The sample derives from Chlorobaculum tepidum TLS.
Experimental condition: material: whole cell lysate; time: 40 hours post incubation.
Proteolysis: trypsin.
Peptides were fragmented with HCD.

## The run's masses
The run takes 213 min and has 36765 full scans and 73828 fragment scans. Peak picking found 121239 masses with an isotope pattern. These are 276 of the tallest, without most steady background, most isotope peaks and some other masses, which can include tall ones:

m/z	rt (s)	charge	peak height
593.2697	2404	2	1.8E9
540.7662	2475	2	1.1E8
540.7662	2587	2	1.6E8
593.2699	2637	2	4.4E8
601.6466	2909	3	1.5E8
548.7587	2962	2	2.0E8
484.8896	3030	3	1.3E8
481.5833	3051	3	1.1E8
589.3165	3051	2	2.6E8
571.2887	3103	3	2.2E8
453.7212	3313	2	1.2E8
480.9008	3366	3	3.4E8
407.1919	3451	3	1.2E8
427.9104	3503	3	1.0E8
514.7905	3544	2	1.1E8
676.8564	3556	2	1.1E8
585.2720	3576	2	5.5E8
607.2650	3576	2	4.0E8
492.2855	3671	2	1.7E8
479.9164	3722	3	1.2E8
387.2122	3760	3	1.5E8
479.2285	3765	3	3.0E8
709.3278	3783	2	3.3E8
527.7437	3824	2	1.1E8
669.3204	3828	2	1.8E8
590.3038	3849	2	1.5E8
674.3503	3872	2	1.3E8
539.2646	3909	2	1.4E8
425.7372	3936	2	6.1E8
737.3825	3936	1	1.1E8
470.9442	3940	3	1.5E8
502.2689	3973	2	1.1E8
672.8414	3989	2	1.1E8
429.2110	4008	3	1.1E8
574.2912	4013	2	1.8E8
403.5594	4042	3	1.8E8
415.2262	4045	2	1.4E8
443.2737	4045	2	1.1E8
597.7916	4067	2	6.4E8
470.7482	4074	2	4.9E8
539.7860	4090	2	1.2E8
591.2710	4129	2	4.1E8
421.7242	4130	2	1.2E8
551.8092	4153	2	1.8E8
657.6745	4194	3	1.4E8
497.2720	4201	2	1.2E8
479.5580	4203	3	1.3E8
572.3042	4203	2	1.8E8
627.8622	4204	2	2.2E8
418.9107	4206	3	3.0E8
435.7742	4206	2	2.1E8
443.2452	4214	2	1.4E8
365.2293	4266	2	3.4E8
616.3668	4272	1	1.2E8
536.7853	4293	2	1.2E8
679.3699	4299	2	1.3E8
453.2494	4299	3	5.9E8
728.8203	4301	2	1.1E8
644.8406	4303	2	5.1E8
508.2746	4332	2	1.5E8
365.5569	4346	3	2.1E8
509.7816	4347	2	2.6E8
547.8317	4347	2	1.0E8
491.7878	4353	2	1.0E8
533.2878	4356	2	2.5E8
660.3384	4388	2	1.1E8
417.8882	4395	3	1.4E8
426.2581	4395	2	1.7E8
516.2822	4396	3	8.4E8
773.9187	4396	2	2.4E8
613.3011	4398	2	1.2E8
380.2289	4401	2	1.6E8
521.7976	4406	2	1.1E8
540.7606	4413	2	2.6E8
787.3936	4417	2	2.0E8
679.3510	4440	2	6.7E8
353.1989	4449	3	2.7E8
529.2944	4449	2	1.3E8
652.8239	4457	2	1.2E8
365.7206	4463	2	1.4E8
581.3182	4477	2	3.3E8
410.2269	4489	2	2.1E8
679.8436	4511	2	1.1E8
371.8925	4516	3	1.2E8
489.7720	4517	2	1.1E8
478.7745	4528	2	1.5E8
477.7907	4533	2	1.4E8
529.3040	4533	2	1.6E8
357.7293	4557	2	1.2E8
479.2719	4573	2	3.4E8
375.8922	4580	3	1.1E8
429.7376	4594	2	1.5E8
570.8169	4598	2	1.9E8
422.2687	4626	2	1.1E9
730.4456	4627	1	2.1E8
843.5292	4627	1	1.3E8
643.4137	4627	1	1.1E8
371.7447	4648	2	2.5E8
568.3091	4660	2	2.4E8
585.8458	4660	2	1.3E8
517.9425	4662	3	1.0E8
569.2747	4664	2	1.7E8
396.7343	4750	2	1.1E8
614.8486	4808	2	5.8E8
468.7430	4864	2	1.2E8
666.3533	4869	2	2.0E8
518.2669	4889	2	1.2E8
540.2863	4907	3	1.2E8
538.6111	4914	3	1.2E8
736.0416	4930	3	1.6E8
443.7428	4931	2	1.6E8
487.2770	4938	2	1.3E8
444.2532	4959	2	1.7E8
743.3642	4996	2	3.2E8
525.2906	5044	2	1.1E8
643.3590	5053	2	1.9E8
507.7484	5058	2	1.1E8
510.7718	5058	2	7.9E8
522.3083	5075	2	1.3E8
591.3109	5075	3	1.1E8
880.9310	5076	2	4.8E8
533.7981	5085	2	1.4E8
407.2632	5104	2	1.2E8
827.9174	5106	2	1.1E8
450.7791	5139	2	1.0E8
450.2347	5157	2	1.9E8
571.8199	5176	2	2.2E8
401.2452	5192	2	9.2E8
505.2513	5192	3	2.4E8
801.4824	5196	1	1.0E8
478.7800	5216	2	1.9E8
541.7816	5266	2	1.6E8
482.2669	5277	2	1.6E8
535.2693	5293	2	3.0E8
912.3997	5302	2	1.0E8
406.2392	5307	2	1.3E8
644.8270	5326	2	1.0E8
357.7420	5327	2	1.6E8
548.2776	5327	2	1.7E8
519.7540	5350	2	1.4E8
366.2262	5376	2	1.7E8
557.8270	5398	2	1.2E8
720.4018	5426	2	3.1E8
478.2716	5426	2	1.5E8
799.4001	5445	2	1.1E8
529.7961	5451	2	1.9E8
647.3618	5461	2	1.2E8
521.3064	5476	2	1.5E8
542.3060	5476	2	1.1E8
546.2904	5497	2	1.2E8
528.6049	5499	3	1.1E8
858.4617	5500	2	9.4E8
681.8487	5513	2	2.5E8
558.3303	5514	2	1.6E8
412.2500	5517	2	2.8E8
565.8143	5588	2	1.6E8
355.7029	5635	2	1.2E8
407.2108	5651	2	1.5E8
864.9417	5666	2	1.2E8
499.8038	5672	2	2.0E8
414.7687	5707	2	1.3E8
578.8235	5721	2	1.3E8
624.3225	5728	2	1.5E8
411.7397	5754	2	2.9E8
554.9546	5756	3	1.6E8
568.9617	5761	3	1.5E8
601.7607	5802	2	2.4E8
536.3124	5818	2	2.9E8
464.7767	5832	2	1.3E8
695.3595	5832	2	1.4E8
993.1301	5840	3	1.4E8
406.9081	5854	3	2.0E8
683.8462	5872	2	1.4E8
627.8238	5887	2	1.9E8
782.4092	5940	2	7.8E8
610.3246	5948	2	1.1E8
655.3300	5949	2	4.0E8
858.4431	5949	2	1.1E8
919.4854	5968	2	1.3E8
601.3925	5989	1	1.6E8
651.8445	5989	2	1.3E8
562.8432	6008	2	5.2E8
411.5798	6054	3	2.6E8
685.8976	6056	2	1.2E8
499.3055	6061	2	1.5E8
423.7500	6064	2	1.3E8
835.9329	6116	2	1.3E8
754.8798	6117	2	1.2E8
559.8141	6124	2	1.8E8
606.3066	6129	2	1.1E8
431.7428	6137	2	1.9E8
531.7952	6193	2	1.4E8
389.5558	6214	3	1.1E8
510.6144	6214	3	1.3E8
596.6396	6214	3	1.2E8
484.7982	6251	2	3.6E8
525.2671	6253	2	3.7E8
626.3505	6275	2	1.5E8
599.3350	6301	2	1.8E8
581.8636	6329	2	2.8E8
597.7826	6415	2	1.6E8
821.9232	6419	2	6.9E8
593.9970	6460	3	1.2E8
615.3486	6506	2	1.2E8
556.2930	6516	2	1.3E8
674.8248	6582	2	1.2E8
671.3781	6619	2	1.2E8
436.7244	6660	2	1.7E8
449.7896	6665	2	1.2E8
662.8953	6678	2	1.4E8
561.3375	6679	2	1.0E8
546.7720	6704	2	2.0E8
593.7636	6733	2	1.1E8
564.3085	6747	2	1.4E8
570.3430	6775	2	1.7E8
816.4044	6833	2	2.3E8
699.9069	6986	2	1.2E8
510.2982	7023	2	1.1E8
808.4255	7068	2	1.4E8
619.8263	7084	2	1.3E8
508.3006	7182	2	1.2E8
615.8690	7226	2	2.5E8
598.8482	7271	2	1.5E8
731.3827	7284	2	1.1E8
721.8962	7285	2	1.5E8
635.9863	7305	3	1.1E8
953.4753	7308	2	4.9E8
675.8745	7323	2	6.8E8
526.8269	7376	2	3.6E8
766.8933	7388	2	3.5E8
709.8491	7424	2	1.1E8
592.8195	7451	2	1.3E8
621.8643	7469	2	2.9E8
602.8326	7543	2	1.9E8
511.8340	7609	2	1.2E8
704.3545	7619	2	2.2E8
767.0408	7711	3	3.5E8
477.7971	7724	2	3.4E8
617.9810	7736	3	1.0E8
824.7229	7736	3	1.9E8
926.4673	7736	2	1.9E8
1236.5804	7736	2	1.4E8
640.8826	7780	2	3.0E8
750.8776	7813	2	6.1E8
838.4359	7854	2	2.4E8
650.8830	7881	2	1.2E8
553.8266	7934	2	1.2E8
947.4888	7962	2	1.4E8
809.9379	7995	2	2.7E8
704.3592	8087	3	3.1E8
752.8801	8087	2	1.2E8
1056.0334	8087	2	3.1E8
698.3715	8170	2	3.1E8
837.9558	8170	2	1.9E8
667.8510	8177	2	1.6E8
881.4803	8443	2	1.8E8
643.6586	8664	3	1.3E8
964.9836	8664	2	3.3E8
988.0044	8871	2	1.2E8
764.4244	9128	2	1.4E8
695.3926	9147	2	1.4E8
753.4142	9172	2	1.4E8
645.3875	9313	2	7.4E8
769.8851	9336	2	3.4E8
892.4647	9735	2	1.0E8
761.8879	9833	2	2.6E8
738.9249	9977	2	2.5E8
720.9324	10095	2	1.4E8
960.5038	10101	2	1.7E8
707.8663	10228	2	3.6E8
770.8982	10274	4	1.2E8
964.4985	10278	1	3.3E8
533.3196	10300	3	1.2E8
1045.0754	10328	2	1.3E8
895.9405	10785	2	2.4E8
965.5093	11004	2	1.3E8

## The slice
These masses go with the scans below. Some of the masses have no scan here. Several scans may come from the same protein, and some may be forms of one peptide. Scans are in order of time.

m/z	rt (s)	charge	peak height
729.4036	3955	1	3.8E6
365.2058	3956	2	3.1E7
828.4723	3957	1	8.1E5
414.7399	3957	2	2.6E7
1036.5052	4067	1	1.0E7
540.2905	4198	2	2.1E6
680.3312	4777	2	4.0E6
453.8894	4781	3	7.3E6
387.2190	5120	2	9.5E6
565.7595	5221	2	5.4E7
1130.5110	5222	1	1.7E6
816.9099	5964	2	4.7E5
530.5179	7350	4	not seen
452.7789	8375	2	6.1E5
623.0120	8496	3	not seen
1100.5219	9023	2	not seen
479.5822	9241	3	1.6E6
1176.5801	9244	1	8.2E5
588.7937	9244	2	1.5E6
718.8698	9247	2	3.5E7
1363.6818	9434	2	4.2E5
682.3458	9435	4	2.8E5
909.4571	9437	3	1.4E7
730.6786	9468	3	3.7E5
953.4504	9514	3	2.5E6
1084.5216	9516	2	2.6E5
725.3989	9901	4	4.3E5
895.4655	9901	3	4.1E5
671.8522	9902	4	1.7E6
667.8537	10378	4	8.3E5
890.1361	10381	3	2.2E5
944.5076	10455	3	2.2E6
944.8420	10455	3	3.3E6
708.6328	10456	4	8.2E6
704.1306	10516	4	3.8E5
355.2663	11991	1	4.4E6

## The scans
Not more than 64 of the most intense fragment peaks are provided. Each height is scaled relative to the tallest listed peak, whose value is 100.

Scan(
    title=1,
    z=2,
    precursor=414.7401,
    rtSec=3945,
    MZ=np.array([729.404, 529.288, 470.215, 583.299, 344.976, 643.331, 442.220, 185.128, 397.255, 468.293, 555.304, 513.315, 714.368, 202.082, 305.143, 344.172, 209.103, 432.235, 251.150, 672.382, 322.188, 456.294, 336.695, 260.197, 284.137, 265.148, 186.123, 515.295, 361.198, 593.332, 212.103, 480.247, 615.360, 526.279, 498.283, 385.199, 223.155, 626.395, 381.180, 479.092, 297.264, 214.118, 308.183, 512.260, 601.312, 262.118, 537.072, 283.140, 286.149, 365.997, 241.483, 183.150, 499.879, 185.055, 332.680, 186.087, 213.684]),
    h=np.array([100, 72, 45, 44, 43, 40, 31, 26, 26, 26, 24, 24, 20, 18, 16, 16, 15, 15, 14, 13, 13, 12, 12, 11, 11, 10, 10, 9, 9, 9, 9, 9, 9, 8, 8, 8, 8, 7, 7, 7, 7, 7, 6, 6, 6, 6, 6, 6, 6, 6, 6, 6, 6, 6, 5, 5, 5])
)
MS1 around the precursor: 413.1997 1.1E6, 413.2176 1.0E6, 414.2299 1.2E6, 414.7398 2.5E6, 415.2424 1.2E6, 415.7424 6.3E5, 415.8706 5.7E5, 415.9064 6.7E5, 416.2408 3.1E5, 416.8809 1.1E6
Identified fragments:
m/z 260.197: y2
m/z 397.255: y3
m/z 468.293: y4
m/z 615.360: y5
m/z 308.183: y5++
m/z 672.382: y6
m/z 336.695: y6++
m/z 729.404: y7
m/z 214.118: b3
m/z 332.680: b7-H2O++
m/z 186.123: a3
m/z 262.118: int. GGF
m/z 322.188: int. AHL
Ranking:
1. VGGFAHLK - 0.99
From: Sulfur oxidation protein SoxB (soxB, Q8KDM5)

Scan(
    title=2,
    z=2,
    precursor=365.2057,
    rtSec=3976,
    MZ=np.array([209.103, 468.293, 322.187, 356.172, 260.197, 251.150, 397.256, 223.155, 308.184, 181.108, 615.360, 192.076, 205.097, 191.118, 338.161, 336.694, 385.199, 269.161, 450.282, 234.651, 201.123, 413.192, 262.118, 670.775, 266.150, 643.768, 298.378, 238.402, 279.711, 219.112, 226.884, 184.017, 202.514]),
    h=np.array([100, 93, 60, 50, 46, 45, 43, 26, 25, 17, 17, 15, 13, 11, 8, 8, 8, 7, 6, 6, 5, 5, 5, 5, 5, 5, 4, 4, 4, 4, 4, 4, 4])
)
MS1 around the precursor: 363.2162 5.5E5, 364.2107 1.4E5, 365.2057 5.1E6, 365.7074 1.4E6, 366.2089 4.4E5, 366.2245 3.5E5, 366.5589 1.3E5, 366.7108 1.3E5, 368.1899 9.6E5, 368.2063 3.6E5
Relative to scan 1, the neutral mass is about 99.07 Da lighter. The two peak together, so the shorter may have broken off the longer in the ion source. The peaks in common include that scan's y2, y3, y4, y5, y5++ and y6++.
Identified fragments:
m/z 260.197: y2
m/z 397.256: y3
m/z 468.293: y4
m/z 234.651: y4++
m/z 615.360: y5
m/z 308.184: y5++
m/z 336.694: y6++
m/z 262.118: b3
m/z 450.282: y4-H2O
m/z 322.187: int. AHL
m/z 356.172: int. FAH
m/z 413.192: int. GFAH
Ranking:
1. GGFAHLK - 0.99
From: Sulfur oxidation protein SoxB (soxB, Q8KDM5)

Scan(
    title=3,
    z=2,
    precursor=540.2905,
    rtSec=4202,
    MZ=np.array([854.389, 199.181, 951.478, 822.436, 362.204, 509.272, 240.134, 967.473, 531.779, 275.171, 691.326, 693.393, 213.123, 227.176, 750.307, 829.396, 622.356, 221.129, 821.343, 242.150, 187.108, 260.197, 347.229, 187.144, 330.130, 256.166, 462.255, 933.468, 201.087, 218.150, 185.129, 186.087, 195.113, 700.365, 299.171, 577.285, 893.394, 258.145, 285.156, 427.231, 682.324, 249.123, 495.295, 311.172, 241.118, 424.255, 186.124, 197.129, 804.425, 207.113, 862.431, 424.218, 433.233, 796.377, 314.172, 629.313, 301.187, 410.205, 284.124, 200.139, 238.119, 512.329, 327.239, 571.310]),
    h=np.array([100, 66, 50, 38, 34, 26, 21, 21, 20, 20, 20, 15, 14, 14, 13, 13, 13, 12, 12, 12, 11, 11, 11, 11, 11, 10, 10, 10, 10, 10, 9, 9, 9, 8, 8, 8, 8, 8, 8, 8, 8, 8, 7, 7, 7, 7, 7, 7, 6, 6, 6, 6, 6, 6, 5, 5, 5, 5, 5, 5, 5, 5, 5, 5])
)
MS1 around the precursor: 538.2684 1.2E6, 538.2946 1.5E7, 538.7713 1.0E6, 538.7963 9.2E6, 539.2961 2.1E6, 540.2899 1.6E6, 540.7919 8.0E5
Identified fragments:
m/z 218.150: y2
m/z 275.171: y3
m/z 362.204: y4
m/z 509.272: y5
m/z 622.356: y6
m/z 693.393: y7
m/z 822.436: y8
m/z 951.478: y9
m/z 258.145: b2
m/z 571.310: b5
m/z 862.431: b8
m/z 933.468: b9
m/z 200.139: y2-H2O
m/z 804.425: y8-H2O
m/z 240.134: b2-H2O
m/z 241.118: b2-NH3
m/z 700.365: b6-H2O
m/z 531.779: prec-NH3++
m/z 314.172: int. EAL
m/z 330.130: int. EEA
Ranking:
1. KEEALFSGAK - 0.99
From: Sulfur oxidation protein SoxB (soxB, Q8KDM5)

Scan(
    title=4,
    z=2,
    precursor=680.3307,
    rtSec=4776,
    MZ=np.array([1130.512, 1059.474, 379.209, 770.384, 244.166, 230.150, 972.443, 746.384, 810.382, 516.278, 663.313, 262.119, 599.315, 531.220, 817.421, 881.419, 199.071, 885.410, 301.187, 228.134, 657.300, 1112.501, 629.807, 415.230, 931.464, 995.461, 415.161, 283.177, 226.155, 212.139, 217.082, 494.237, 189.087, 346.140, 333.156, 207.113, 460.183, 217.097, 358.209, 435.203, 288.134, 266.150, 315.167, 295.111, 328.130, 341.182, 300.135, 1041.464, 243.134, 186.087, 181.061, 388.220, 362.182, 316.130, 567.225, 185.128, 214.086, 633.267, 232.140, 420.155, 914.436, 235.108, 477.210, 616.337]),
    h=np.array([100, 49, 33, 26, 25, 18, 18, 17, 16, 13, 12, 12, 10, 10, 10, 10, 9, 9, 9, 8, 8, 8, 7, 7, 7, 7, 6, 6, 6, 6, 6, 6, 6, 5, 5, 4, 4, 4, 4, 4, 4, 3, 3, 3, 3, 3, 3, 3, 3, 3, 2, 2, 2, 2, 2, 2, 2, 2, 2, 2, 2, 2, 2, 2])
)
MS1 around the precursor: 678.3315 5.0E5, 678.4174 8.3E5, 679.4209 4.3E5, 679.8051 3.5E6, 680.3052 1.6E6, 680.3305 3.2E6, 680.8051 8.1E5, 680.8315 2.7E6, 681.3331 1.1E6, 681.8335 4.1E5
Identified fragments:
m/z 232.140: y2
m/z 379.209: y3
m/z 494.237: y4
m/z 657.300: y5
m/z 770.384: y6
m/z 885.410: y7
m/z 972.443: y8
m/z 1059.474: y9
m/z 1130.512: y10
m/z 629.807: y11++
m/z 230.150: b2
m/z 301.187: b3
m/z 388.220: b4
m/z 362.182: y3-NH3
m/z 477.210: y4-NH3
m/z 1041.464: y9-H2O
m/z 1112.501: y10-H2O
m/z 212.139: b2-H2O
m/z 283.177: b3-H2O
Ranking:
1. TKASSDLYDFGR - 0.99
From: Sulfur oxidation protein SoxB (soxB, Q8KDM5)

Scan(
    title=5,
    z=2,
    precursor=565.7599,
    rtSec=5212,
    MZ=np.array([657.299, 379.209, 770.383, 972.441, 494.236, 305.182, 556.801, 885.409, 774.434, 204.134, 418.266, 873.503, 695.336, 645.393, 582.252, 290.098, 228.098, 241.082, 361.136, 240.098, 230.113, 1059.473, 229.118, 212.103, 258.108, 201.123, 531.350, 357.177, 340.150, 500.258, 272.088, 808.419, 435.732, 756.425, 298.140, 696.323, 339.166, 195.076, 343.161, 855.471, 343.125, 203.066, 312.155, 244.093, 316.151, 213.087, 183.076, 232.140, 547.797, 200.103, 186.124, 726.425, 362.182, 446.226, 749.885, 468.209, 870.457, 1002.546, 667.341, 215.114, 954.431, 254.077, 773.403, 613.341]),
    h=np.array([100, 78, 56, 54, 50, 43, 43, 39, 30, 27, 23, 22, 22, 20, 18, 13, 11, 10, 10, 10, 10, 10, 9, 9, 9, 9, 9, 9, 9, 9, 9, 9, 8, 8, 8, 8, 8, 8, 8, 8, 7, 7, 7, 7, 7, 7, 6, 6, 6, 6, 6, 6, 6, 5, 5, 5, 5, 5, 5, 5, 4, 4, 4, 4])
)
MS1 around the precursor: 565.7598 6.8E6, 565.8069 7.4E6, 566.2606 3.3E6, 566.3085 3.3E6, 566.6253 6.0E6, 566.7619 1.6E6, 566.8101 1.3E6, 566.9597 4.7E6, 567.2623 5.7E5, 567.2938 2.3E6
Against scan 4, this peptide measures about 229.14 Da lighter. Shared peaks include that scan's y2, y3, y4, y5, y6, y7, y8 and y9.
Identified fragments:
m/z 232.140: y2
m/z 379.209: y3
m/z 494.236: y4
m/z 657.299: y5
m/z 770.383: y6
m/z 885.409: y7
m/z 972.441: y8
m/z 1059.473: y9
m/z 361.136: b4
m/z 215.114: y2-NH3
m/z 362.182: y3-NH3
m/z 954.431: y8-H2O
m/z 228.098: b3-H2O
m/z 343.125: b4-H2O
m/z 201.123: int. DL-CO
m/z 203.066: int. SD
m/z 229.118: int. DL
m/z 272.088: int. SSD-H2O
m/z 290.098: int. SSD
m/z 298.140: int. SDL-H2O
m/z 316.151: int. SDL
Ranking:
1. ASSDLYDFGR - 0.99
From: Sulfur oxidation protein SoxB (soxB, Q8KDM5)

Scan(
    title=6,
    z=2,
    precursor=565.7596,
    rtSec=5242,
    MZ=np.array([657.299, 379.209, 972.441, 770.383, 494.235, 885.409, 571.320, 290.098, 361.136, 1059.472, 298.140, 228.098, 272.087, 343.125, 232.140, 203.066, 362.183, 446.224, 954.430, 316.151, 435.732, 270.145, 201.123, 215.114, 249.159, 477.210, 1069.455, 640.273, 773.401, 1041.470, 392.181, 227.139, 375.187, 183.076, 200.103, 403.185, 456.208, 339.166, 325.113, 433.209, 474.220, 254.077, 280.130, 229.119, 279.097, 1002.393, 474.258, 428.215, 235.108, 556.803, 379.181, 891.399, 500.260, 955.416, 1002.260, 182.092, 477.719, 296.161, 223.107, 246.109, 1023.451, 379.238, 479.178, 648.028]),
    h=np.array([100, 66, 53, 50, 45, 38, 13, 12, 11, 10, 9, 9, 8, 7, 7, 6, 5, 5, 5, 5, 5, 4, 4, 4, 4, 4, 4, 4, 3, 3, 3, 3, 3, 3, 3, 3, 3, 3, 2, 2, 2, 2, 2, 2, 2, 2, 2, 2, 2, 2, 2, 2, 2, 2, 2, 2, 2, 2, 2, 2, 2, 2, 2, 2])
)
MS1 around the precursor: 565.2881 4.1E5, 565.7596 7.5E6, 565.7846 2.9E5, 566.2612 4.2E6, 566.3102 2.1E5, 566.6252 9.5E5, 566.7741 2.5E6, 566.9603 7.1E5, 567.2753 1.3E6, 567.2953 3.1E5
Same precursor as scan 5. Recurring here: scan 5's y2, y3, y4, y5, y6, y7, y8 and y9.
Identified fragments:
m/z 232.140: y2
m/z 379.209: y3
m/z 494.235: y4
m/z 657.299: y5
m/z 770.383: y6
m/z 885.409: y7
m/z 972.441: y8
m/z 1059.472: y9
m/z 246.109: b3
m/z 361.136: b4
m/z 474.220: b5
m/z 215.114: y2-NH3
m/z 362.183: y3-NH3
m/z 477.210: y4-NH3
m/z 640.273: y5-NH3
m/z 954.430: y8-H2O
m/z 955.416: y8-NH3
m/z 477.719: y8-H2O++
m/z 1041.470: y9-H2O
m/z 228.098: b3-H2O
m/z 343.125: b4-H2O
m/z 456.208: b5-H2O
m/z 446.224: a5
m/z 201.123: int. DL-CO
m/z 203.066: int. SD
m/z 229.119: int. DL
m/z 272.087: int. SSD-H2O
m/z 279.097: int. YD
m/z 290.098: int. SSD
m/z 298.140: int. SDL-H2O
m/z 316.151: int. SDL
m/z 392.181: int. DLY
m/z 403.185: int. SSDL
Ranking:
1. ASSDLYDFGR - 0.99
From: Sulfur oxidation protein SoxB (soxB, Q8KDM5)

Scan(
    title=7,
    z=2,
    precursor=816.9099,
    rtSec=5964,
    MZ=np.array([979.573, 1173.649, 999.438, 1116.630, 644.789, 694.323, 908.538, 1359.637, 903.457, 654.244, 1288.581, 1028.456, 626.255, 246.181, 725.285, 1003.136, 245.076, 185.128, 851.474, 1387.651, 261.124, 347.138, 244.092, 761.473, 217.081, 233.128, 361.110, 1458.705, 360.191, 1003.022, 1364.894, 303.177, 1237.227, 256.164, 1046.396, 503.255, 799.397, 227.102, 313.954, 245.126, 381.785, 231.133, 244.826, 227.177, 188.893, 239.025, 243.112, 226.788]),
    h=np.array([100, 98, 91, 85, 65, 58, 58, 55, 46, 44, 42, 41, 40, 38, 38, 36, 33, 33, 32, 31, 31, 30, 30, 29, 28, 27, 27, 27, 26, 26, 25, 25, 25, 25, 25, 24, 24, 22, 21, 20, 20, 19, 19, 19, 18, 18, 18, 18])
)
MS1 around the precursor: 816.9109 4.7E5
Identified fragments:
m/z 246.181: y2
m/z 761.473: y6
m/z 908.538: y7
m/z 979.573: y8
m/z 1116.630: y9
m/z 1173.649: y10
m/z 245.076: b2
m/z 654.244: b6
m/z 725.285: b7
m/z 1028.456: b9
m/z 1288.581: b11
m/z 644.789: b11++
m/z 1387.651: b12
m/z 694.323: b12++
m/z 217.081: a2
m/z 626.255: a6
m/z 1359.637: a12
m/z 233.128: int. PY-CO
m/z 244.092: int. EN
m/z 261.124: int. PY
m/z 360.191: int. PYV
Ranking:
1. DENTGHAFRPYVVK - 0.99
From: Sulfur oxidation protein SoxB (soxB, Q8KDM5)

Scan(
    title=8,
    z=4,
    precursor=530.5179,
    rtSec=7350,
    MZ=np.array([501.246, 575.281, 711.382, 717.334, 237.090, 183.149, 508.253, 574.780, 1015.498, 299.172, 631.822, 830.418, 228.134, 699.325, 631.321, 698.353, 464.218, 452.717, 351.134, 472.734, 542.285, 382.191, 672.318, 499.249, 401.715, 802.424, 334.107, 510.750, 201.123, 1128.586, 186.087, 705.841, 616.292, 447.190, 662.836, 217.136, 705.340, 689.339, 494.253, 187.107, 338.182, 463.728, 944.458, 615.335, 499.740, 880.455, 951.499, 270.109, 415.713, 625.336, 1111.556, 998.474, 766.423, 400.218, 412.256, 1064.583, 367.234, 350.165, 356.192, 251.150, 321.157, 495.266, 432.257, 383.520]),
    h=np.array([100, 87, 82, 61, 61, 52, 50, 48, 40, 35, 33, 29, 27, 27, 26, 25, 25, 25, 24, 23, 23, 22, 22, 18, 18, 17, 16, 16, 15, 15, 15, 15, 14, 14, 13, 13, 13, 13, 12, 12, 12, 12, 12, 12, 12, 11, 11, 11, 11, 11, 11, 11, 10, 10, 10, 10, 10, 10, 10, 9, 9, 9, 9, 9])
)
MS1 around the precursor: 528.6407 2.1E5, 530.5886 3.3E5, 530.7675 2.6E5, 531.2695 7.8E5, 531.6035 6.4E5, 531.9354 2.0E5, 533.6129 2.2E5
Identified fragments:
m/z 338.182: y2
m/z 501.246: y3
m/z 711.382: y5
m/z 356.192: y5++
m/z 382.191: b3
m/z 510.750: b9++
m/z 574.780: b10++
m/z 383.520: b10+++
m/z 631.321: b11++
m/z 321.157: y2-NH3
m/z 217.136: a2
m/z 631.822: b11++ 13C
Ranking:
1. LMHITDTHAQLM(ox)PIYYR - 0.99
From: Sulfur oxidation protein SoxB (soxB, Q8KDM5)

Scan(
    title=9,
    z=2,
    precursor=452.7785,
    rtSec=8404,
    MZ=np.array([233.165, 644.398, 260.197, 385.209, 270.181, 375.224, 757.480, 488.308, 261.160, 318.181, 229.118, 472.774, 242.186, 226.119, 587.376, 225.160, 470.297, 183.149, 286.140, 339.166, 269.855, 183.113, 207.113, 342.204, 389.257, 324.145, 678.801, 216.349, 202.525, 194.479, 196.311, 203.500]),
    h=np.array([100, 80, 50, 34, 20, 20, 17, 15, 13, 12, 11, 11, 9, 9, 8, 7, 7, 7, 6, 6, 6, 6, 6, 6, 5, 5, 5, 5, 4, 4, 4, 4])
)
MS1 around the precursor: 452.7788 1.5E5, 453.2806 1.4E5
Identified fragments:
m/z 260.197: y2
m/z 375.224: y3
m/z 488.308: y4
m/z 587.376: y5
m/z 644.398: y6
m/z 757.480: y7
m/z 261.160: b2
m/z 318.181: b3
m/z 242.186: y2-H2O
m/z 470.297: y4-H2O
m/z 233.165: a2
m/z 229.118: int. ID
m/z 270.181: int. LGV
m/z 342.204: int. IDL
m/z 385.209: int. GVID
Ranking:
1. FLGVIDLK - 0.99
From: Sulfur oxidation protein SoxB (soxB, Q8KDM5)

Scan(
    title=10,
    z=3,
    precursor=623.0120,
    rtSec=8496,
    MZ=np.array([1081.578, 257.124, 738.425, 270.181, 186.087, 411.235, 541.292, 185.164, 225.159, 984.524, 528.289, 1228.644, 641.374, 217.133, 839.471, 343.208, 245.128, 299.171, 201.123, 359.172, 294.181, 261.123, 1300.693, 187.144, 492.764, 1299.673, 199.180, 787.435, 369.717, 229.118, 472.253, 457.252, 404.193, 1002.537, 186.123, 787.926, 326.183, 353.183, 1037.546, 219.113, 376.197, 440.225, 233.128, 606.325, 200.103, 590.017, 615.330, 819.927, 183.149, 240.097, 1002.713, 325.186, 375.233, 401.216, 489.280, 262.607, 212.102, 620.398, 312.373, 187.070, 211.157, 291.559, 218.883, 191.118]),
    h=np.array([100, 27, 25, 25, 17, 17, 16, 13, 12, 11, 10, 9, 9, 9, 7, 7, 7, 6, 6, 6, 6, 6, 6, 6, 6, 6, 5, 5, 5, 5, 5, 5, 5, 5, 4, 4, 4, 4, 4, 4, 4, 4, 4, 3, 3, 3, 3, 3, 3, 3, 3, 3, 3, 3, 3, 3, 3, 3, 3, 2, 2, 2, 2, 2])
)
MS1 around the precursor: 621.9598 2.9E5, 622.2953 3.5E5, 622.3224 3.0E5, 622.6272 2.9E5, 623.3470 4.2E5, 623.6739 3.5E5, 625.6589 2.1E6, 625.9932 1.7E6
Identified fragments: none
Ranking: none found

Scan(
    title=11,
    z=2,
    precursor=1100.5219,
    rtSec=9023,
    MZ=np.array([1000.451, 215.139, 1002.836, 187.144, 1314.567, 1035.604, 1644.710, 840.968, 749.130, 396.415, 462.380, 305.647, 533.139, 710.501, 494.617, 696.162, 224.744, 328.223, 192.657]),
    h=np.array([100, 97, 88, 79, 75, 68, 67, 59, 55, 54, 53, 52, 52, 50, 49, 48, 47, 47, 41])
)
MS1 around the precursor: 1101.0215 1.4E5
Identified fragments:
m/z 1000.451: y9
m/z 1314.567: y11
m/z 1644.710: y15
m/z 215.139: b2
m/z 328.223: b3
m/z 187.144: a2
Ranking:
1. TLLLDGGDTWQGSGTAFW(diox)SR - 0.35
2. anything else - 0.65
From: Sulfur oxidation protein SoxB (soxB, Q8KDM5), if the peptide is right

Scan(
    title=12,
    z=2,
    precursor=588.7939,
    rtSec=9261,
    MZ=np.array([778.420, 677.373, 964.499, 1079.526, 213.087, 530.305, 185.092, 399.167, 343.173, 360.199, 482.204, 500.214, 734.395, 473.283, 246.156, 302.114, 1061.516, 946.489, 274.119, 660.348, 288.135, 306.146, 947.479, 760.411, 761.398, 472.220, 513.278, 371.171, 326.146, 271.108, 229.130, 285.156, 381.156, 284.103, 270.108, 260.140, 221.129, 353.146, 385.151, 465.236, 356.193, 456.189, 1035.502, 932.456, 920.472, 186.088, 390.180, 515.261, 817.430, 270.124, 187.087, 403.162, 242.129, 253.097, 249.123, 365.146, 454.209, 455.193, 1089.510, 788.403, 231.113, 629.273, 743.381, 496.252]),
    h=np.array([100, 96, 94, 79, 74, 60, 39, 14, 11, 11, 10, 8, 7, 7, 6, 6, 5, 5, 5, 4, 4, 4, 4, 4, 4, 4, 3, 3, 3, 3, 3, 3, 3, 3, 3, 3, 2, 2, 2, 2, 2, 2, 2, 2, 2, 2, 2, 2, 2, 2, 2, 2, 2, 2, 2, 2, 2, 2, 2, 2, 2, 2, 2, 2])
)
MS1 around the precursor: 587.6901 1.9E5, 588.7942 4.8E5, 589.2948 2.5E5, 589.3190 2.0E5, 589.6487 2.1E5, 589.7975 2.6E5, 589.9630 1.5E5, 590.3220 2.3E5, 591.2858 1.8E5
Identified fragments:
m/z 246.156: y2
m/z 360.199: y3
m/z 473.283: y4
m/z 530.305: y5
m/z 677.373: y6
m/z 778.420: y7
m/z 964.499: y8
m/z 1079.526: y9
m/z 213.087: b2
m/z 399.167: b3
m/z 500.214: b4
m/z 229.130: y2-NH3
m/z 343.173: y3-NH3
m/z 513.278: y5-NH3
m/z 660.348: y6-NH3
m/z 760.411: y7-H2O
m/z 761.398: y7-NH3
m/z 946.489: y8-H2O
m/z 947.479: y8-NH3
m/z 1061.516: y9-H2O
m/z 381.156: b3-H2O
m/z 482.204: b4-H2O
m/z 629.273: b5-H2O
m/z 185.092: a2
m/z 371.171: a3
m/z 472.220: a4
m/z 186.088: int. NA
m/z 221.129: int. TF-CO
m/z 231.113: int. TF-H2O
m/z 249.123: int. TF
m/z 260.140: int. WT-CO
m/z 270.124: int. WT-H2O
m/z 274.119: int. DW-CO
m/z 285.156: int. GIN
m/z 288.135: int. WT
m/z 302.114: int. DW
m/z 306.146: int. TFG
m/z 356.193: int. GINA
m/z 385.151: int. DWT-H2O
m/z 403.162: int. DWT
Ranking:
1. PDWTFGINAR - 0.99
From: Sulfur oxidation protein SoxB (soxB, Q8KDM5)

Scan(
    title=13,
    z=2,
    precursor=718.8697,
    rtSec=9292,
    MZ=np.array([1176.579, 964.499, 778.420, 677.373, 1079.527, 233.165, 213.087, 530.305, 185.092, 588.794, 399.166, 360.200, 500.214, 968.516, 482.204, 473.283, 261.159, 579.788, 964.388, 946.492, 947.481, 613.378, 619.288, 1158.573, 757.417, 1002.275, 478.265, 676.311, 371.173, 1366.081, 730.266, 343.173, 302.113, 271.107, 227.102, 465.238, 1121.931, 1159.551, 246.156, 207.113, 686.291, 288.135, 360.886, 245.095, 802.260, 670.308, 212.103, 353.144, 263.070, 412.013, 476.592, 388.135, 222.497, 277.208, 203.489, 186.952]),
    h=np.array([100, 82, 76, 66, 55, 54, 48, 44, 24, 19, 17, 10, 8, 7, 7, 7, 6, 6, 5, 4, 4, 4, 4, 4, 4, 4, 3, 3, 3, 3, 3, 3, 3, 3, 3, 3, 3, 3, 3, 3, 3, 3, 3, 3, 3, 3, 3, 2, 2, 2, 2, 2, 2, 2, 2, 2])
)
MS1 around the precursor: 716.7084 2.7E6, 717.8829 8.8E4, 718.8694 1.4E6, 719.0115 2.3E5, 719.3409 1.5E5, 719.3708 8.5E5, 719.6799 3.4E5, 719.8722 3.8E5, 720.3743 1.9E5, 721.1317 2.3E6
Compared with scan 12, this peptide measures about 260.15 Da heavier. Recurring here: scan 12's y2, y3, y4, y5, y6, y7, y8 and y9.
Identified fragments:
m/z 246.156: y2
m/z 360.200: y3
m/z 473.283: y4
m/z 530.305: y5
m/z 677.373: y6
m/z 778.420: y7
m/z 964.499: y8
m/z 1079.527: y9
m/z 1176.579: y10
m/z 588.794: y10++
m/z 261.159: b2
m/z 343.173: y3-NH3
m/z 946.492: y8-H2O
m/z 947.481: y8-NH3
m/z 1158.573: y10-H2O
m/z 1159.551: y10-NH3
m/z 579.788: y10-H2O++
m/z 233.165: a2
m/z 185.092: int. PD-CO
m/z 213.087: int. PD
m/z 288.135: int. WT
m/z 302.113: int. DW
m/z 399.166: int. PDW
m/z 500.214: int. PDWT
Ranking:
1. FIPDWTFGINAR - 0.99
From: Sulfur oxidation protein SoxB (soxB, Q8KDM5)

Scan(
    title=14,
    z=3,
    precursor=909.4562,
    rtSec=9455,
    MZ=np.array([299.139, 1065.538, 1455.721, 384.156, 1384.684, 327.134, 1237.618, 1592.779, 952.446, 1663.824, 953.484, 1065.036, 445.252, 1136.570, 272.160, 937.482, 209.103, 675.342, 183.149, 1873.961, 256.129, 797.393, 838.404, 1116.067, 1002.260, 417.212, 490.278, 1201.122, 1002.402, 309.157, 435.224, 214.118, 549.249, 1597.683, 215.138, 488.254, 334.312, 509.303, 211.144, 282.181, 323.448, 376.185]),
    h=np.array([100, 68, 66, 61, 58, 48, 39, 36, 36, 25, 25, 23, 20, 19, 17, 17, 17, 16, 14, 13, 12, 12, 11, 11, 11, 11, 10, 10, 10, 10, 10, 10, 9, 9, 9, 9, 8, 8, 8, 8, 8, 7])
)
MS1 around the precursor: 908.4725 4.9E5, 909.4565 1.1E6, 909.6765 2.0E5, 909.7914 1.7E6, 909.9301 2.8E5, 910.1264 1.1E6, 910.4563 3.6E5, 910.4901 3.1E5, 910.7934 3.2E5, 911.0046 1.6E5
Identified fragments:
m/z 445.252: y4
m/z 675.342: y6
m/z 838.404: y7
m/z 952.446: y8
m/z 1065.538: y9
m/z 1136.570: y10
m/z 1237.618: y11
m/z 1384.684: y12
m/z 1455.721: y13
m/z 1592.779: y14
m/z 1663.824: y15
m/z 1873.961: y17
m/z 937.482: y17++
m/z 1065.036: y20++
m/z 327.134: b2
m/z 384.156: b3
m/z 299.139: a2
m/z 183.149: int. PL-CO
m/z 209.103: int. AH
m/z 211.144: int. PL
m/z 215.138: int. IT
m/z 256.129: int. TPG
m/z 272.160: int. GIT
m/z 282.181: int. PLA
m/z 435.224: int. YGIT
m/z 490.278: int. PLAHA
Ranking:
1. YYGITPGTPLAHAFTAINYTEAAQR - 0.99
From: Sulfur oxidation protein SoxB (soxB, Q8KDM5)

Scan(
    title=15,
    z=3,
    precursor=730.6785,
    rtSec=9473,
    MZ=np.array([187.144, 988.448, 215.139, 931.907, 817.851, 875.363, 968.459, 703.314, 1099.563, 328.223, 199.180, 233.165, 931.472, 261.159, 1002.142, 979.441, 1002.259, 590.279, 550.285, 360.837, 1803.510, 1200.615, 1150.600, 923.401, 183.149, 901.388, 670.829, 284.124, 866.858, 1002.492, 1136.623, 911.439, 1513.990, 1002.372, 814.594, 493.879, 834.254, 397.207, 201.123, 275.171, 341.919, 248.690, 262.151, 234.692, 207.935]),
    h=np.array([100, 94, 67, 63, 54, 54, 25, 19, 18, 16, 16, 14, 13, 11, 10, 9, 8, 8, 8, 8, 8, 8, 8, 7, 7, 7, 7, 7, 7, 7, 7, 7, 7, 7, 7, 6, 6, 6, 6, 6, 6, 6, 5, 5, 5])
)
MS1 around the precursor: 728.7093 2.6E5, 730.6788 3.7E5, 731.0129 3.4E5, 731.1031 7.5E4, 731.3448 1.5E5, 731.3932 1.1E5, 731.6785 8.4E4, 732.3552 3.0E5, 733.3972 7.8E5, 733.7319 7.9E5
Identified fragments:
m/z 262.151: y2
m/z 911.439: y8
m/z 968.459: y9
m/z 817.851: y15++
m/z 875.363: y16++
m/z 931.907: y17++
m/z 988.448: y18++
m/z 215.139: b2
m/z 328.223: b3
m/z 866.858: y16-NH3++
m/z 923.401: y17-NH3++
m/z 979.441: y18-H2O++
m/z 187.144: a2
Ranking:
1. TLLLDGGDTWQGSGTAFWSR, carrying a sodium ion in place of a proton (+21.982 Da) at an undetermined site - 0.40
2. anything else - 0.60
From: Sulfur oxidation protein SoxB (soxB, Q8KDM5), if the peptide is right

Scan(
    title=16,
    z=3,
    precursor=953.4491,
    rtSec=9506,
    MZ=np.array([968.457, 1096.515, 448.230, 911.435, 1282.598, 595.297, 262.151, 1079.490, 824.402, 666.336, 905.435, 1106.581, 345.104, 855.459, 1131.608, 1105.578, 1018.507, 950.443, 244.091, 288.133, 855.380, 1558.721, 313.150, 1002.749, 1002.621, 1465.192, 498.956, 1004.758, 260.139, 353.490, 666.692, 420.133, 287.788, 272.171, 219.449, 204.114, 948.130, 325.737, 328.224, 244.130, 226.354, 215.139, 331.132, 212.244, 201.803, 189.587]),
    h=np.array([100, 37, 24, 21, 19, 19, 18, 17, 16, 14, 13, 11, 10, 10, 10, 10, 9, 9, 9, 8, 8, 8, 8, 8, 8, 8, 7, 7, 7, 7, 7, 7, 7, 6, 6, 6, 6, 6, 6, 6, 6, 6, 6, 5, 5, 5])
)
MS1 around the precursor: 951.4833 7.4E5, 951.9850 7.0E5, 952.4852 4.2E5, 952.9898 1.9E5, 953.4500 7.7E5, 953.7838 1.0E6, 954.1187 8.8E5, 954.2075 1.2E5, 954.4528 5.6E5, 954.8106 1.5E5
Identified fragments:
m/z 262.151: y2
m/z 448.230: y3
m/z 595.297: y4
m/z 666.336: y5
m/z 824.402: y7
m/z 911.435: y8
m/z 968.457: y9
m/z 1096.515: y10
m/z 1282.598: y11
m/z 905.435: b9
m/z 1131.608: b11
m/z 950.443: y9-H2O
m/z 1079.490: y10-NH3
m/z 215.139: int. TL
m/z 244.091: int. GAD
m/z 244.130: int. DK
m/z 260.139: int. TW-CO
m/z 288.133: int. TW
m/z 328.224: int. TLL
m/z 345.104: int. DGGD
Ranking:
1. GDFGADKTLLLDGGDTWQGSGTAFWSR - 0.90
From: Sulfur oxidation protein SoxB (soxB, Q8KDM5)

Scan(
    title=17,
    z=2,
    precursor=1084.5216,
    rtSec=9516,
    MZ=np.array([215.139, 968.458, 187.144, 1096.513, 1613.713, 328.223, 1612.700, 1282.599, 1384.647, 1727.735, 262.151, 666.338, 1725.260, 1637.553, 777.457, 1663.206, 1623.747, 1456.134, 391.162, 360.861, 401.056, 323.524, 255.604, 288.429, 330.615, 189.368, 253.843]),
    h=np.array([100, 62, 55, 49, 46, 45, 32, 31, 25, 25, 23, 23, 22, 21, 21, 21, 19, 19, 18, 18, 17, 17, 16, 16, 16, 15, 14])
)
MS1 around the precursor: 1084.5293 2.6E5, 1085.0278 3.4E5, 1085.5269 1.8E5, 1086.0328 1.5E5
Against scan 16, the neutral mass is about 690.30 Da lighter. The peaks in common include that scan's y2, y5, y9, y10 and y11. Shifted by that mass: scan 16's b9 to 215.139 (b2 here).
Identified fragments:
m/z 262.151: y2
m/z 666.338: y5
m/z 968.458: y9
m/z 1096.513: y10
m/z 1282.599: y11
m/z 1612.700: y15
m/z 1727.735: y16
m/z 215.139: b2
m/z 328.223: b3
m/z 1384.647: b14-NH3
m/z 187.144: a2
m/z 1613.713: y15 13C
Ranking:
1. TLLLDGGDTWQGSGTAFWSR - 0.90
From: Sulfur oxidation protein SoxB (soxB, Q8KDM5)

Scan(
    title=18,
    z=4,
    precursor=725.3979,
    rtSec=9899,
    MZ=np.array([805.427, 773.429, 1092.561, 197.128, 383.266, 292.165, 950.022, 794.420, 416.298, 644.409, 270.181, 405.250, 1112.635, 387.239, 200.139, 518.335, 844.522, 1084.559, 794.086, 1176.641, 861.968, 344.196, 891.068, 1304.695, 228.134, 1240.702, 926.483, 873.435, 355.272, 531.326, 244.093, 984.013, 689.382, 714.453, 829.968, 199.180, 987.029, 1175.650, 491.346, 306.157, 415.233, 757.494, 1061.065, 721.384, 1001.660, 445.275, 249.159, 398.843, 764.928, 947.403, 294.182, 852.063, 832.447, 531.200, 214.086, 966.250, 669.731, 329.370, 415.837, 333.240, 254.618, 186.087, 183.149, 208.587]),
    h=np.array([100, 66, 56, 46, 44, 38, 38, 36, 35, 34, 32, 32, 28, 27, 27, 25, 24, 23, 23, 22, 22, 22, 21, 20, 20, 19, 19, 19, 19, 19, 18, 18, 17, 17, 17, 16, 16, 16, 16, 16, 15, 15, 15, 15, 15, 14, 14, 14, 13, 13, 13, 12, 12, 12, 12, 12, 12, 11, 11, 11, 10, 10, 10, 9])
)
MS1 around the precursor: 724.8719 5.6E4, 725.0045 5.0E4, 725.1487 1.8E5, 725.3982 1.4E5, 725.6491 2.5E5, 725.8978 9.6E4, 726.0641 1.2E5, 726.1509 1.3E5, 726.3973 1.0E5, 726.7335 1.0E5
Identified fragments:
m/z 416.298: y3
m/z 531.326: y4
m/z 644.409: y5
m/z 757.494: y6
m/z 844.522: y7
m/z 1176.641: y10
m/z 1304.695: y11
m/z 721.384: y12++
m/z 805.427: y14++
m/z 861.968: y15++
m/z 926.483: y16++
m/z 1092.561: y19++
m/z 794.086: y21+++
m/z 292.165: b2
m/z 405.250: b3
m/z 518.335: b4
m/z 714.453: b6
m/z 1175.650: b10
m/z 200.139: y3-NH3++
m/z 1112.635: y10-CH4SO
m/z 1240.702: y11-CH4SO
m/z 689.382: y12-CH4SO++
m/z 773.429: y14-CH4SO++
m/z 829.968: y15-CH4SO++
m/z 387.239: b3-H2O
m/z 186.087: int. AN
m/z 197.128: int. PV
m/z 244.093: int. NE
m/z 306.157: int. PAH
m/z 344.196: int. PVF
m/z 355.272: int. KLL
m/z 415.233: int. PVFA
m/z 794.420: y21+++ 13C
Ranking:
1. YKLLPVFANELPAHQGM(ox)QSLIDKIR picked at isotope +1 - 0.99
From: Sulfur oxidation protein SoxB (soxB, Q8KDM5)

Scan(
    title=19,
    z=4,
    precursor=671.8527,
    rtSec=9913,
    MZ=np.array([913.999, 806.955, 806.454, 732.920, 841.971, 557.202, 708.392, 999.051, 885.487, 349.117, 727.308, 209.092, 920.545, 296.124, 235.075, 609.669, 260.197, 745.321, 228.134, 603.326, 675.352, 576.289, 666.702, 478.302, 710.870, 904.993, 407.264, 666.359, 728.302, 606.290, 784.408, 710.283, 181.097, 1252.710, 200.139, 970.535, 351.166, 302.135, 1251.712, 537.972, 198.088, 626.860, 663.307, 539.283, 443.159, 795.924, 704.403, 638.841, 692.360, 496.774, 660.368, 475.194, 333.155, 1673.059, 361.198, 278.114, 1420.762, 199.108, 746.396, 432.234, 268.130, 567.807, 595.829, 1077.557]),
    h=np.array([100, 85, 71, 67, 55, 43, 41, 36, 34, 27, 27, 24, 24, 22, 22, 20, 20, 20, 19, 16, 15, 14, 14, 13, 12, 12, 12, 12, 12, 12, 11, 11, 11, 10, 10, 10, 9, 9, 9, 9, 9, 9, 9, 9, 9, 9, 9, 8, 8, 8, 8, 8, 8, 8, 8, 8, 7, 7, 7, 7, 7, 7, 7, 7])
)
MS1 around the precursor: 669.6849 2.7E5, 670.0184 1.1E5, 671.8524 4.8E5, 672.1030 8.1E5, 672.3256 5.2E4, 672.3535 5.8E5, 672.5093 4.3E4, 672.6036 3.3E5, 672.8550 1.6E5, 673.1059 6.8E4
Identified fragments:
m/z 260.197: y2
m/z 407.264: y3
m/z 478.302: y4
m/z 708.392: y6
m/z 920.545: y8
m/z 1251.712: y11
m/z 704.403: y12++
m/z 732.920: y13++
m/z 806.454: y14++
m/z 537.972: y14+++
m/z 841.971: y15++
m/z 885.487: y16++
m/z 913.999: y17++
m/z 609.669: y17+++
m/z 970.535: y18++
m/z 999.051: y19++
m/z 745.321: b7
m/z 904.993: y17-H2O++
m/z 209.092: b2-H2O
m/z 296.124: b3-H2O
m/z 443.159: b4-H2O
m/z 557.202: b5-H2O
m/z 727.308: b7-H2O
m/z 199.108: a2
m/z 200.139: int. NL-CO
m/z 228.134: int. NL
m/z 235.075: int. SM(ox)
m/z 302.135: int. TEA
m/z 349.117: int. SM(ox)N
m/z 361.198: int. FGR
m/z 432.234: int. AFGR
m/z 806.955: y14++ 13C
m/z 1252.710: y11 13C
Ranking:
1. EPSM(ox)NLGLGSAFGRPPHLVTEAFLK - 0.99
From: Sulfur oxidation protein SoxB (soxB, Q8KDM5)

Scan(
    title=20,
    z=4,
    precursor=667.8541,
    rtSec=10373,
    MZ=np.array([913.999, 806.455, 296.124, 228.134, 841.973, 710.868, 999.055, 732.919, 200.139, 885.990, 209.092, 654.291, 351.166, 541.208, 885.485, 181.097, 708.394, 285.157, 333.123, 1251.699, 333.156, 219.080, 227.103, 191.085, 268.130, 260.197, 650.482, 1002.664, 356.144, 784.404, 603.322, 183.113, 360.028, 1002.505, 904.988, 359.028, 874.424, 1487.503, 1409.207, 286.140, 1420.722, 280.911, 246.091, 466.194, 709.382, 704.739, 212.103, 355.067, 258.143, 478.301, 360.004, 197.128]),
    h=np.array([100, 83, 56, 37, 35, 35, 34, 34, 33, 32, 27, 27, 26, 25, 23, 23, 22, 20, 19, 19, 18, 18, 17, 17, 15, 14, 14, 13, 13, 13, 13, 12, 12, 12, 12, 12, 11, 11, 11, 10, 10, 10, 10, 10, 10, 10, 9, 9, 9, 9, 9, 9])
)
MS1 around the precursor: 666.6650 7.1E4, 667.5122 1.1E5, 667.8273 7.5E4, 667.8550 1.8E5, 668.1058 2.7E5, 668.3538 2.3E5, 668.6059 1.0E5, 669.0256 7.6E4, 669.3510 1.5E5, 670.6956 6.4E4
Compared with scan 19, this peptide measures about 15.99 Da lighter. Recurring here: that scan's y6, y11, y13++, y14++, y15++, y16++, y17++ and y19++.
Identified fragments:
m/z 260.197: y2
m/z 478.301: y4
m/z 708.394: y6
m/z 1251.699: y11
m/z 732.919: y13++
m/z 806.455: y14++
m/z 841.973: y15++
m/z 885.485: y16++
m/z 913.999: y17++
m/z 999.055: y19++
m/z 227.103: b2
m/z 904.988: y17-H2O++
m/z 209.092: b2-H2O
m/z 296.124: b3-H2O
m/z 541.208: b5-H2O
m/z 654.291: b6-H2O
m/z 286.140: a3
m/z 191.085: int. SM-CO
m/z 200.139: int. NL-CO
m/z 219.080: int. SM
m/z 228.134: int. NL
m/z 246.091: int. MN
m/z 258.143: int. LGS
m/z 285.157: int. NLG
m/z 333.123: int. SMN
m/z 885.990: y16++ 13C
Ranking:
1. EPSMNLGLGSAFGRPPHLVTEAFLK - 0.90
From: Sulfur oxidation protein SoxB (soxB, Q8KDM5)

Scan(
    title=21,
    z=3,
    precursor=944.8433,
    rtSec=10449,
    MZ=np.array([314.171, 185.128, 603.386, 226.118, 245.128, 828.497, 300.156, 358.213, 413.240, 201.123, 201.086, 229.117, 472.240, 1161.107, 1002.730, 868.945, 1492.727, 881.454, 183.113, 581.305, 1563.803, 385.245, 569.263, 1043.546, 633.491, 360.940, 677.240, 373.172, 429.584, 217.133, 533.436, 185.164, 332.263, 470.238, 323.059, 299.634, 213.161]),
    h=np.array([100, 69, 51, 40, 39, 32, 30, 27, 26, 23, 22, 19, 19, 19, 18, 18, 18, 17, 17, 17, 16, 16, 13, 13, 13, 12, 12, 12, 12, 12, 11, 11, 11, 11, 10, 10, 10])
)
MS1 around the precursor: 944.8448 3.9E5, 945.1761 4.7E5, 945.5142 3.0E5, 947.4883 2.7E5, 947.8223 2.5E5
Identified fragments:
m/z 603.386: y5
m/z 828.497: y7
m/z 185.128: b2
m/z 314.171: b3
m/z 413.240: b4
m/z 385.245: a4
m/z 300.156: int. AEV
m/z 358.213: int. PFI
m/z 373.172: int. SGID
m/z 470.238: int. PQPF
Ranking:
1. LAEVVSGIDVIFGGHTHDGVPQPFIVK picked at isotope +1 - 0.60
2. anything else - 0.40
From: Sulfur oxidation protein SoxB (soxB, Q8KDM5), if the peptide is right

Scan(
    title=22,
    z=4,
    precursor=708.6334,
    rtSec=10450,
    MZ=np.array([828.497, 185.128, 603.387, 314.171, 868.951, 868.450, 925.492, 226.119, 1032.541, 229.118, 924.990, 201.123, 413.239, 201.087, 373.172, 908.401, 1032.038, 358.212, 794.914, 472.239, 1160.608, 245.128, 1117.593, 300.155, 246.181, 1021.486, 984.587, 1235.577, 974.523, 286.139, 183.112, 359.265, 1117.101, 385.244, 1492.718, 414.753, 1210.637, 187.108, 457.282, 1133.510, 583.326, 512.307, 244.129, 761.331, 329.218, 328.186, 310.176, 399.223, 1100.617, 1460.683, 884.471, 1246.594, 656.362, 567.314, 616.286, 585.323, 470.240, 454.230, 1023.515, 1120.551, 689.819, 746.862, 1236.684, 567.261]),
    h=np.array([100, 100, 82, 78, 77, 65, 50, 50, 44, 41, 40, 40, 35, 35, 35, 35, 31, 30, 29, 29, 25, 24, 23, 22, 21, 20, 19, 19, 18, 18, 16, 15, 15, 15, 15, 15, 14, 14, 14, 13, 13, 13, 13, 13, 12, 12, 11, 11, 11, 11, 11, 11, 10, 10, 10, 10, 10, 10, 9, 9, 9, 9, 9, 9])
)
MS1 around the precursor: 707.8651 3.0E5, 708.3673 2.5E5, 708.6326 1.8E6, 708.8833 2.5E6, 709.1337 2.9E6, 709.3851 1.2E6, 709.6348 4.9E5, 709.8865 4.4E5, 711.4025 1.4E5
Identified fragments:
m/z 246.181: y2
m/z 359.265: y3
m/z 603.387: y5
m/z 828.497: y7
m/z 414.753: y7++
m/z 984.587: y9
m/z 1236.684: y11
m/z 794.914: y15++
m/z 868.450: y16++
m/z 924.990: y17++
m/z 974.523: y18++
m/z 1032.038: y19++
m/z 1117.101: y21++
m/z 1160.608: y22++
m/z 185.128: b2
m/z 314.171: b3
m/z 413.239: b4
m/z 512.307: b5
m/z 656.362: b7
m/z 884.471: b9
m/z 385.244: a4
m/z 187.108: int. VS
m/z 201.087: int. AE
m/z 201.123: int. EV-CO
m/z 226.119: int. PQ
m/z 229.118: int. EV
m/z 244.129: int. VSG
m/z 245.128: int. PF
m/z 286.139: int. GID
m/z 300.155: int. AEV
m/z 310.176: int. EVV-H2O
m/z 328.186: int. EVV
m/z 358.212: int. PFI
m/z 373.172: int. SGID
m/z 399.223: int. AEVV
m/z 457.282: int. PFIV
m/z 470.240: int. PQPF
m/z 583.326: int. PQPFI
m/z 868.951: y16++ 13C
m/z 925.492: y17++ 13C
m/z 1032.541: y19++ 13C
m/z 1117.593: y21++ 13C
Ranking:
1. LAEVVSGIDVIFGGHTHDGVPQPFIVK - 0.99
From: Sulfur oxidation protein SoxB (soxB, Q8KDM5)

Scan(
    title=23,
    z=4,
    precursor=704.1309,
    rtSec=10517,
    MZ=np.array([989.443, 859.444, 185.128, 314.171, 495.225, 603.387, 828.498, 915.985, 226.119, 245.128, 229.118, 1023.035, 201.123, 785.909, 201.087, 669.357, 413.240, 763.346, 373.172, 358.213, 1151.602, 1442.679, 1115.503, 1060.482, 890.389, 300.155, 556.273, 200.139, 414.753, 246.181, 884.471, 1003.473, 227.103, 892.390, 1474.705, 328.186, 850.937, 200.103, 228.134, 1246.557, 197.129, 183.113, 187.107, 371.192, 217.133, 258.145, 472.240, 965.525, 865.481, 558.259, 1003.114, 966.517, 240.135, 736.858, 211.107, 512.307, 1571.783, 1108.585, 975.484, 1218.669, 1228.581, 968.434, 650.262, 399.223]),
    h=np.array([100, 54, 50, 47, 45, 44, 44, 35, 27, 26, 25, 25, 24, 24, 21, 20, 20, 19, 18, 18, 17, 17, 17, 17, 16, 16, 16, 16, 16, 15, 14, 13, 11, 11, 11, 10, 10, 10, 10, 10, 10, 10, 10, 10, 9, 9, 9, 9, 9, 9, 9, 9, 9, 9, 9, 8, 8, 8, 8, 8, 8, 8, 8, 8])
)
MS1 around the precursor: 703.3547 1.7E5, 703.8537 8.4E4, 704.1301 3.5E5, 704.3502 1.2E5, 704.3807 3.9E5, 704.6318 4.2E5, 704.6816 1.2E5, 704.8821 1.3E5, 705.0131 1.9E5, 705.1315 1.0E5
Compared with scan 22, the neutral mass is about 18.01 Da lighter. Recurring here: scan 22's b3, b4, b5, b9, y2, y5, y7 and y7++. Moved by the same mass, divided by the ion's charge: that scan's y11 to 1218.669, y15++ to 785.909, y16++ to 859.444, y17++ to 915.985, y18++ to 965.525.
Identified fragments:
m/z 246.181: y2
m/z 603.387: y5
m/z 828.498: y7
m/z 414.753: y7++
m/z 1218.669: y11
m/z 785.909: y15++
m/z 859.444: y16++
m/z 915.985: y17++
m/z 965.525: y18++
m/z 1023.035: y19++
m/z 1151.602: y22++
m/z 185.128: b2
m/z 314.171: b3
m/z 413.240: b4
m/z 512.307: b5
m/z 884.471: b9
m/z 850.937: y16-NH3++
m/z 240.135: int. SGI-H2O
m/z 258.145: int. SGI
m/z 300.155: int. AEV
m/z 328.186: int. EVV
m/z 358.213: int. PFI
m/z 373.172: int. SGID
m/z 399.223: int. AEVV
Ranking:
1. LAEVVSGIDVIFGGHTHD(-h2o)GVPQPFIVK - 0.65
2. LAEVVSGIDVIFGGHT(-h2o)HDGVPQPFIVK - 0.15
3. anything else - 0.20
From: Sulfur oxidation protein SoxB (soxB, Q8KDM5)

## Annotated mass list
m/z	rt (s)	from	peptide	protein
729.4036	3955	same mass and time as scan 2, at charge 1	GGFAHLK	soxB
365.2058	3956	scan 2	GGFAHLK	soxB
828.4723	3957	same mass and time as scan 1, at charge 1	VGGFAHLK	soxB
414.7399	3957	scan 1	VGGFAHLK	soxB
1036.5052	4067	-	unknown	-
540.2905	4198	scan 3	KEEALFSGAK	soxB
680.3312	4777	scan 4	TKASSDLYDFGR	soxB
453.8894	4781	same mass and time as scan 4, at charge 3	TKASSDLYDFGR	soxB
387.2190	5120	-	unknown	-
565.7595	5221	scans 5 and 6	ASSDLYDFGR	soxB
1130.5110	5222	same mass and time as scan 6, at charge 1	ASSDLYDFGR	soxB
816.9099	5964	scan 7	DENTGHAFRPYVVK	soxB
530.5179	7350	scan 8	LMHITDTHAQLM(ox)PIYYR	soxB
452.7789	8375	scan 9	FLGVIDLK	soxB
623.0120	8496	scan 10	unknown	-
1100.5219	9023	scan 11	TLLLDGGDTWQGSGTAFW(diox)SR (only a guess)	soxB, if the peptide is right
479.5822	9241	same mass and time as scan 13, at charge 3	FIPDWTFGINAR	soxB
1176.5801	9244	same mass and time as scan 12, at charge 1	PDWTFGINAR	soxB
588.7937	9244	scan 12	PDWTFGINAR	soxB
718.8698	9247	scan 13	FIPDWTFGINAR	soxB
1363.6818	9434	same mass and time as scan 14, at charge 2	YYGITPGTPLAHAFTAINYTEAAQR	soxB
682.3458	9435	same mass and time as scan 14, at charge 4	YYGITPGTPLAHAFTAINYTEAAQR	soxB
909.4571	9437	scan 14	YYGITPGTPLAHAFTAINYTEAAQR	soxB
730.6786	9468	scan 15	TLLLDGGDTWQGSGTAFWSR + a sodium ion in place of a proton (+21.982 Da) (site open) (only a guess)	soxB, if the peptide is right
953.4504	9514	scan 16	GDFGADKTLLLDGGDTWQGSGTAFWSR	soxB
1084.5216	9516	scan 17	TLLLDGGDTWQGSGTAFWSR	soxB
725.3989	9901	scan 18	YKLLPVFANELPAHQGM(ox)QSLIDKIR picked at isotope +1	soxB
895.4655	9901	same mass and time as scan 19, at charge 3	EPSM(ox)NLGLGSAFGRPPHLVTEAFLK	soxB
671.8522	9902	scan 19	EPSM(ox)NLGLGSAFGRPPHLVTEAFLK	soxB
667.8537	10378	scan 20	EPSMNLGLGSAFGRPPHLVTEAFLK	soxB
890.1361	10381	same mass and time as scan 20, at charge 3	EPSMNLGLGSAFGRPPHLVTEAFLK	soxB
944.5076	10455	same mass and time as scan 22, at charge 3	LAEVVSGIDVIFGGHTHDGVPQPFIVK	soxB
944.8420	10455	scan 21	LAEVVSGIDVIFGGHTHDGVPQPFIVK picked at isotope +1 (uncertain)	soxB, if the peptide is right
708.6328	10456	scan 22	LAEVVSGIDVIFGGHTHDGVPQPFIVK	soxB
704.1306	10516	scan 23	LAEVVSGIDVIFGGHTHD(-h2o)GVPQPFIVK (site uncertain)	soxB
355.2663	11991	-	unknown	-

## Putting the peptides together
- Scans 1, 2, 3, 4, 5, 6, 7, 8, 9, 12, 13, 14, 16, 17, 18, 19, 20, 22 and 23: 16 peptides of Sulfur oxidation protein SoxB (soxB, Q8KDM5). These scans cover residues 60-71, 77-143, 147-154, 162-188, 236-245, 248-261, 286-297, 329-355, 372-379 and 390-414 of its 616 residues. Scans 11, 15 and 21 may belong here too.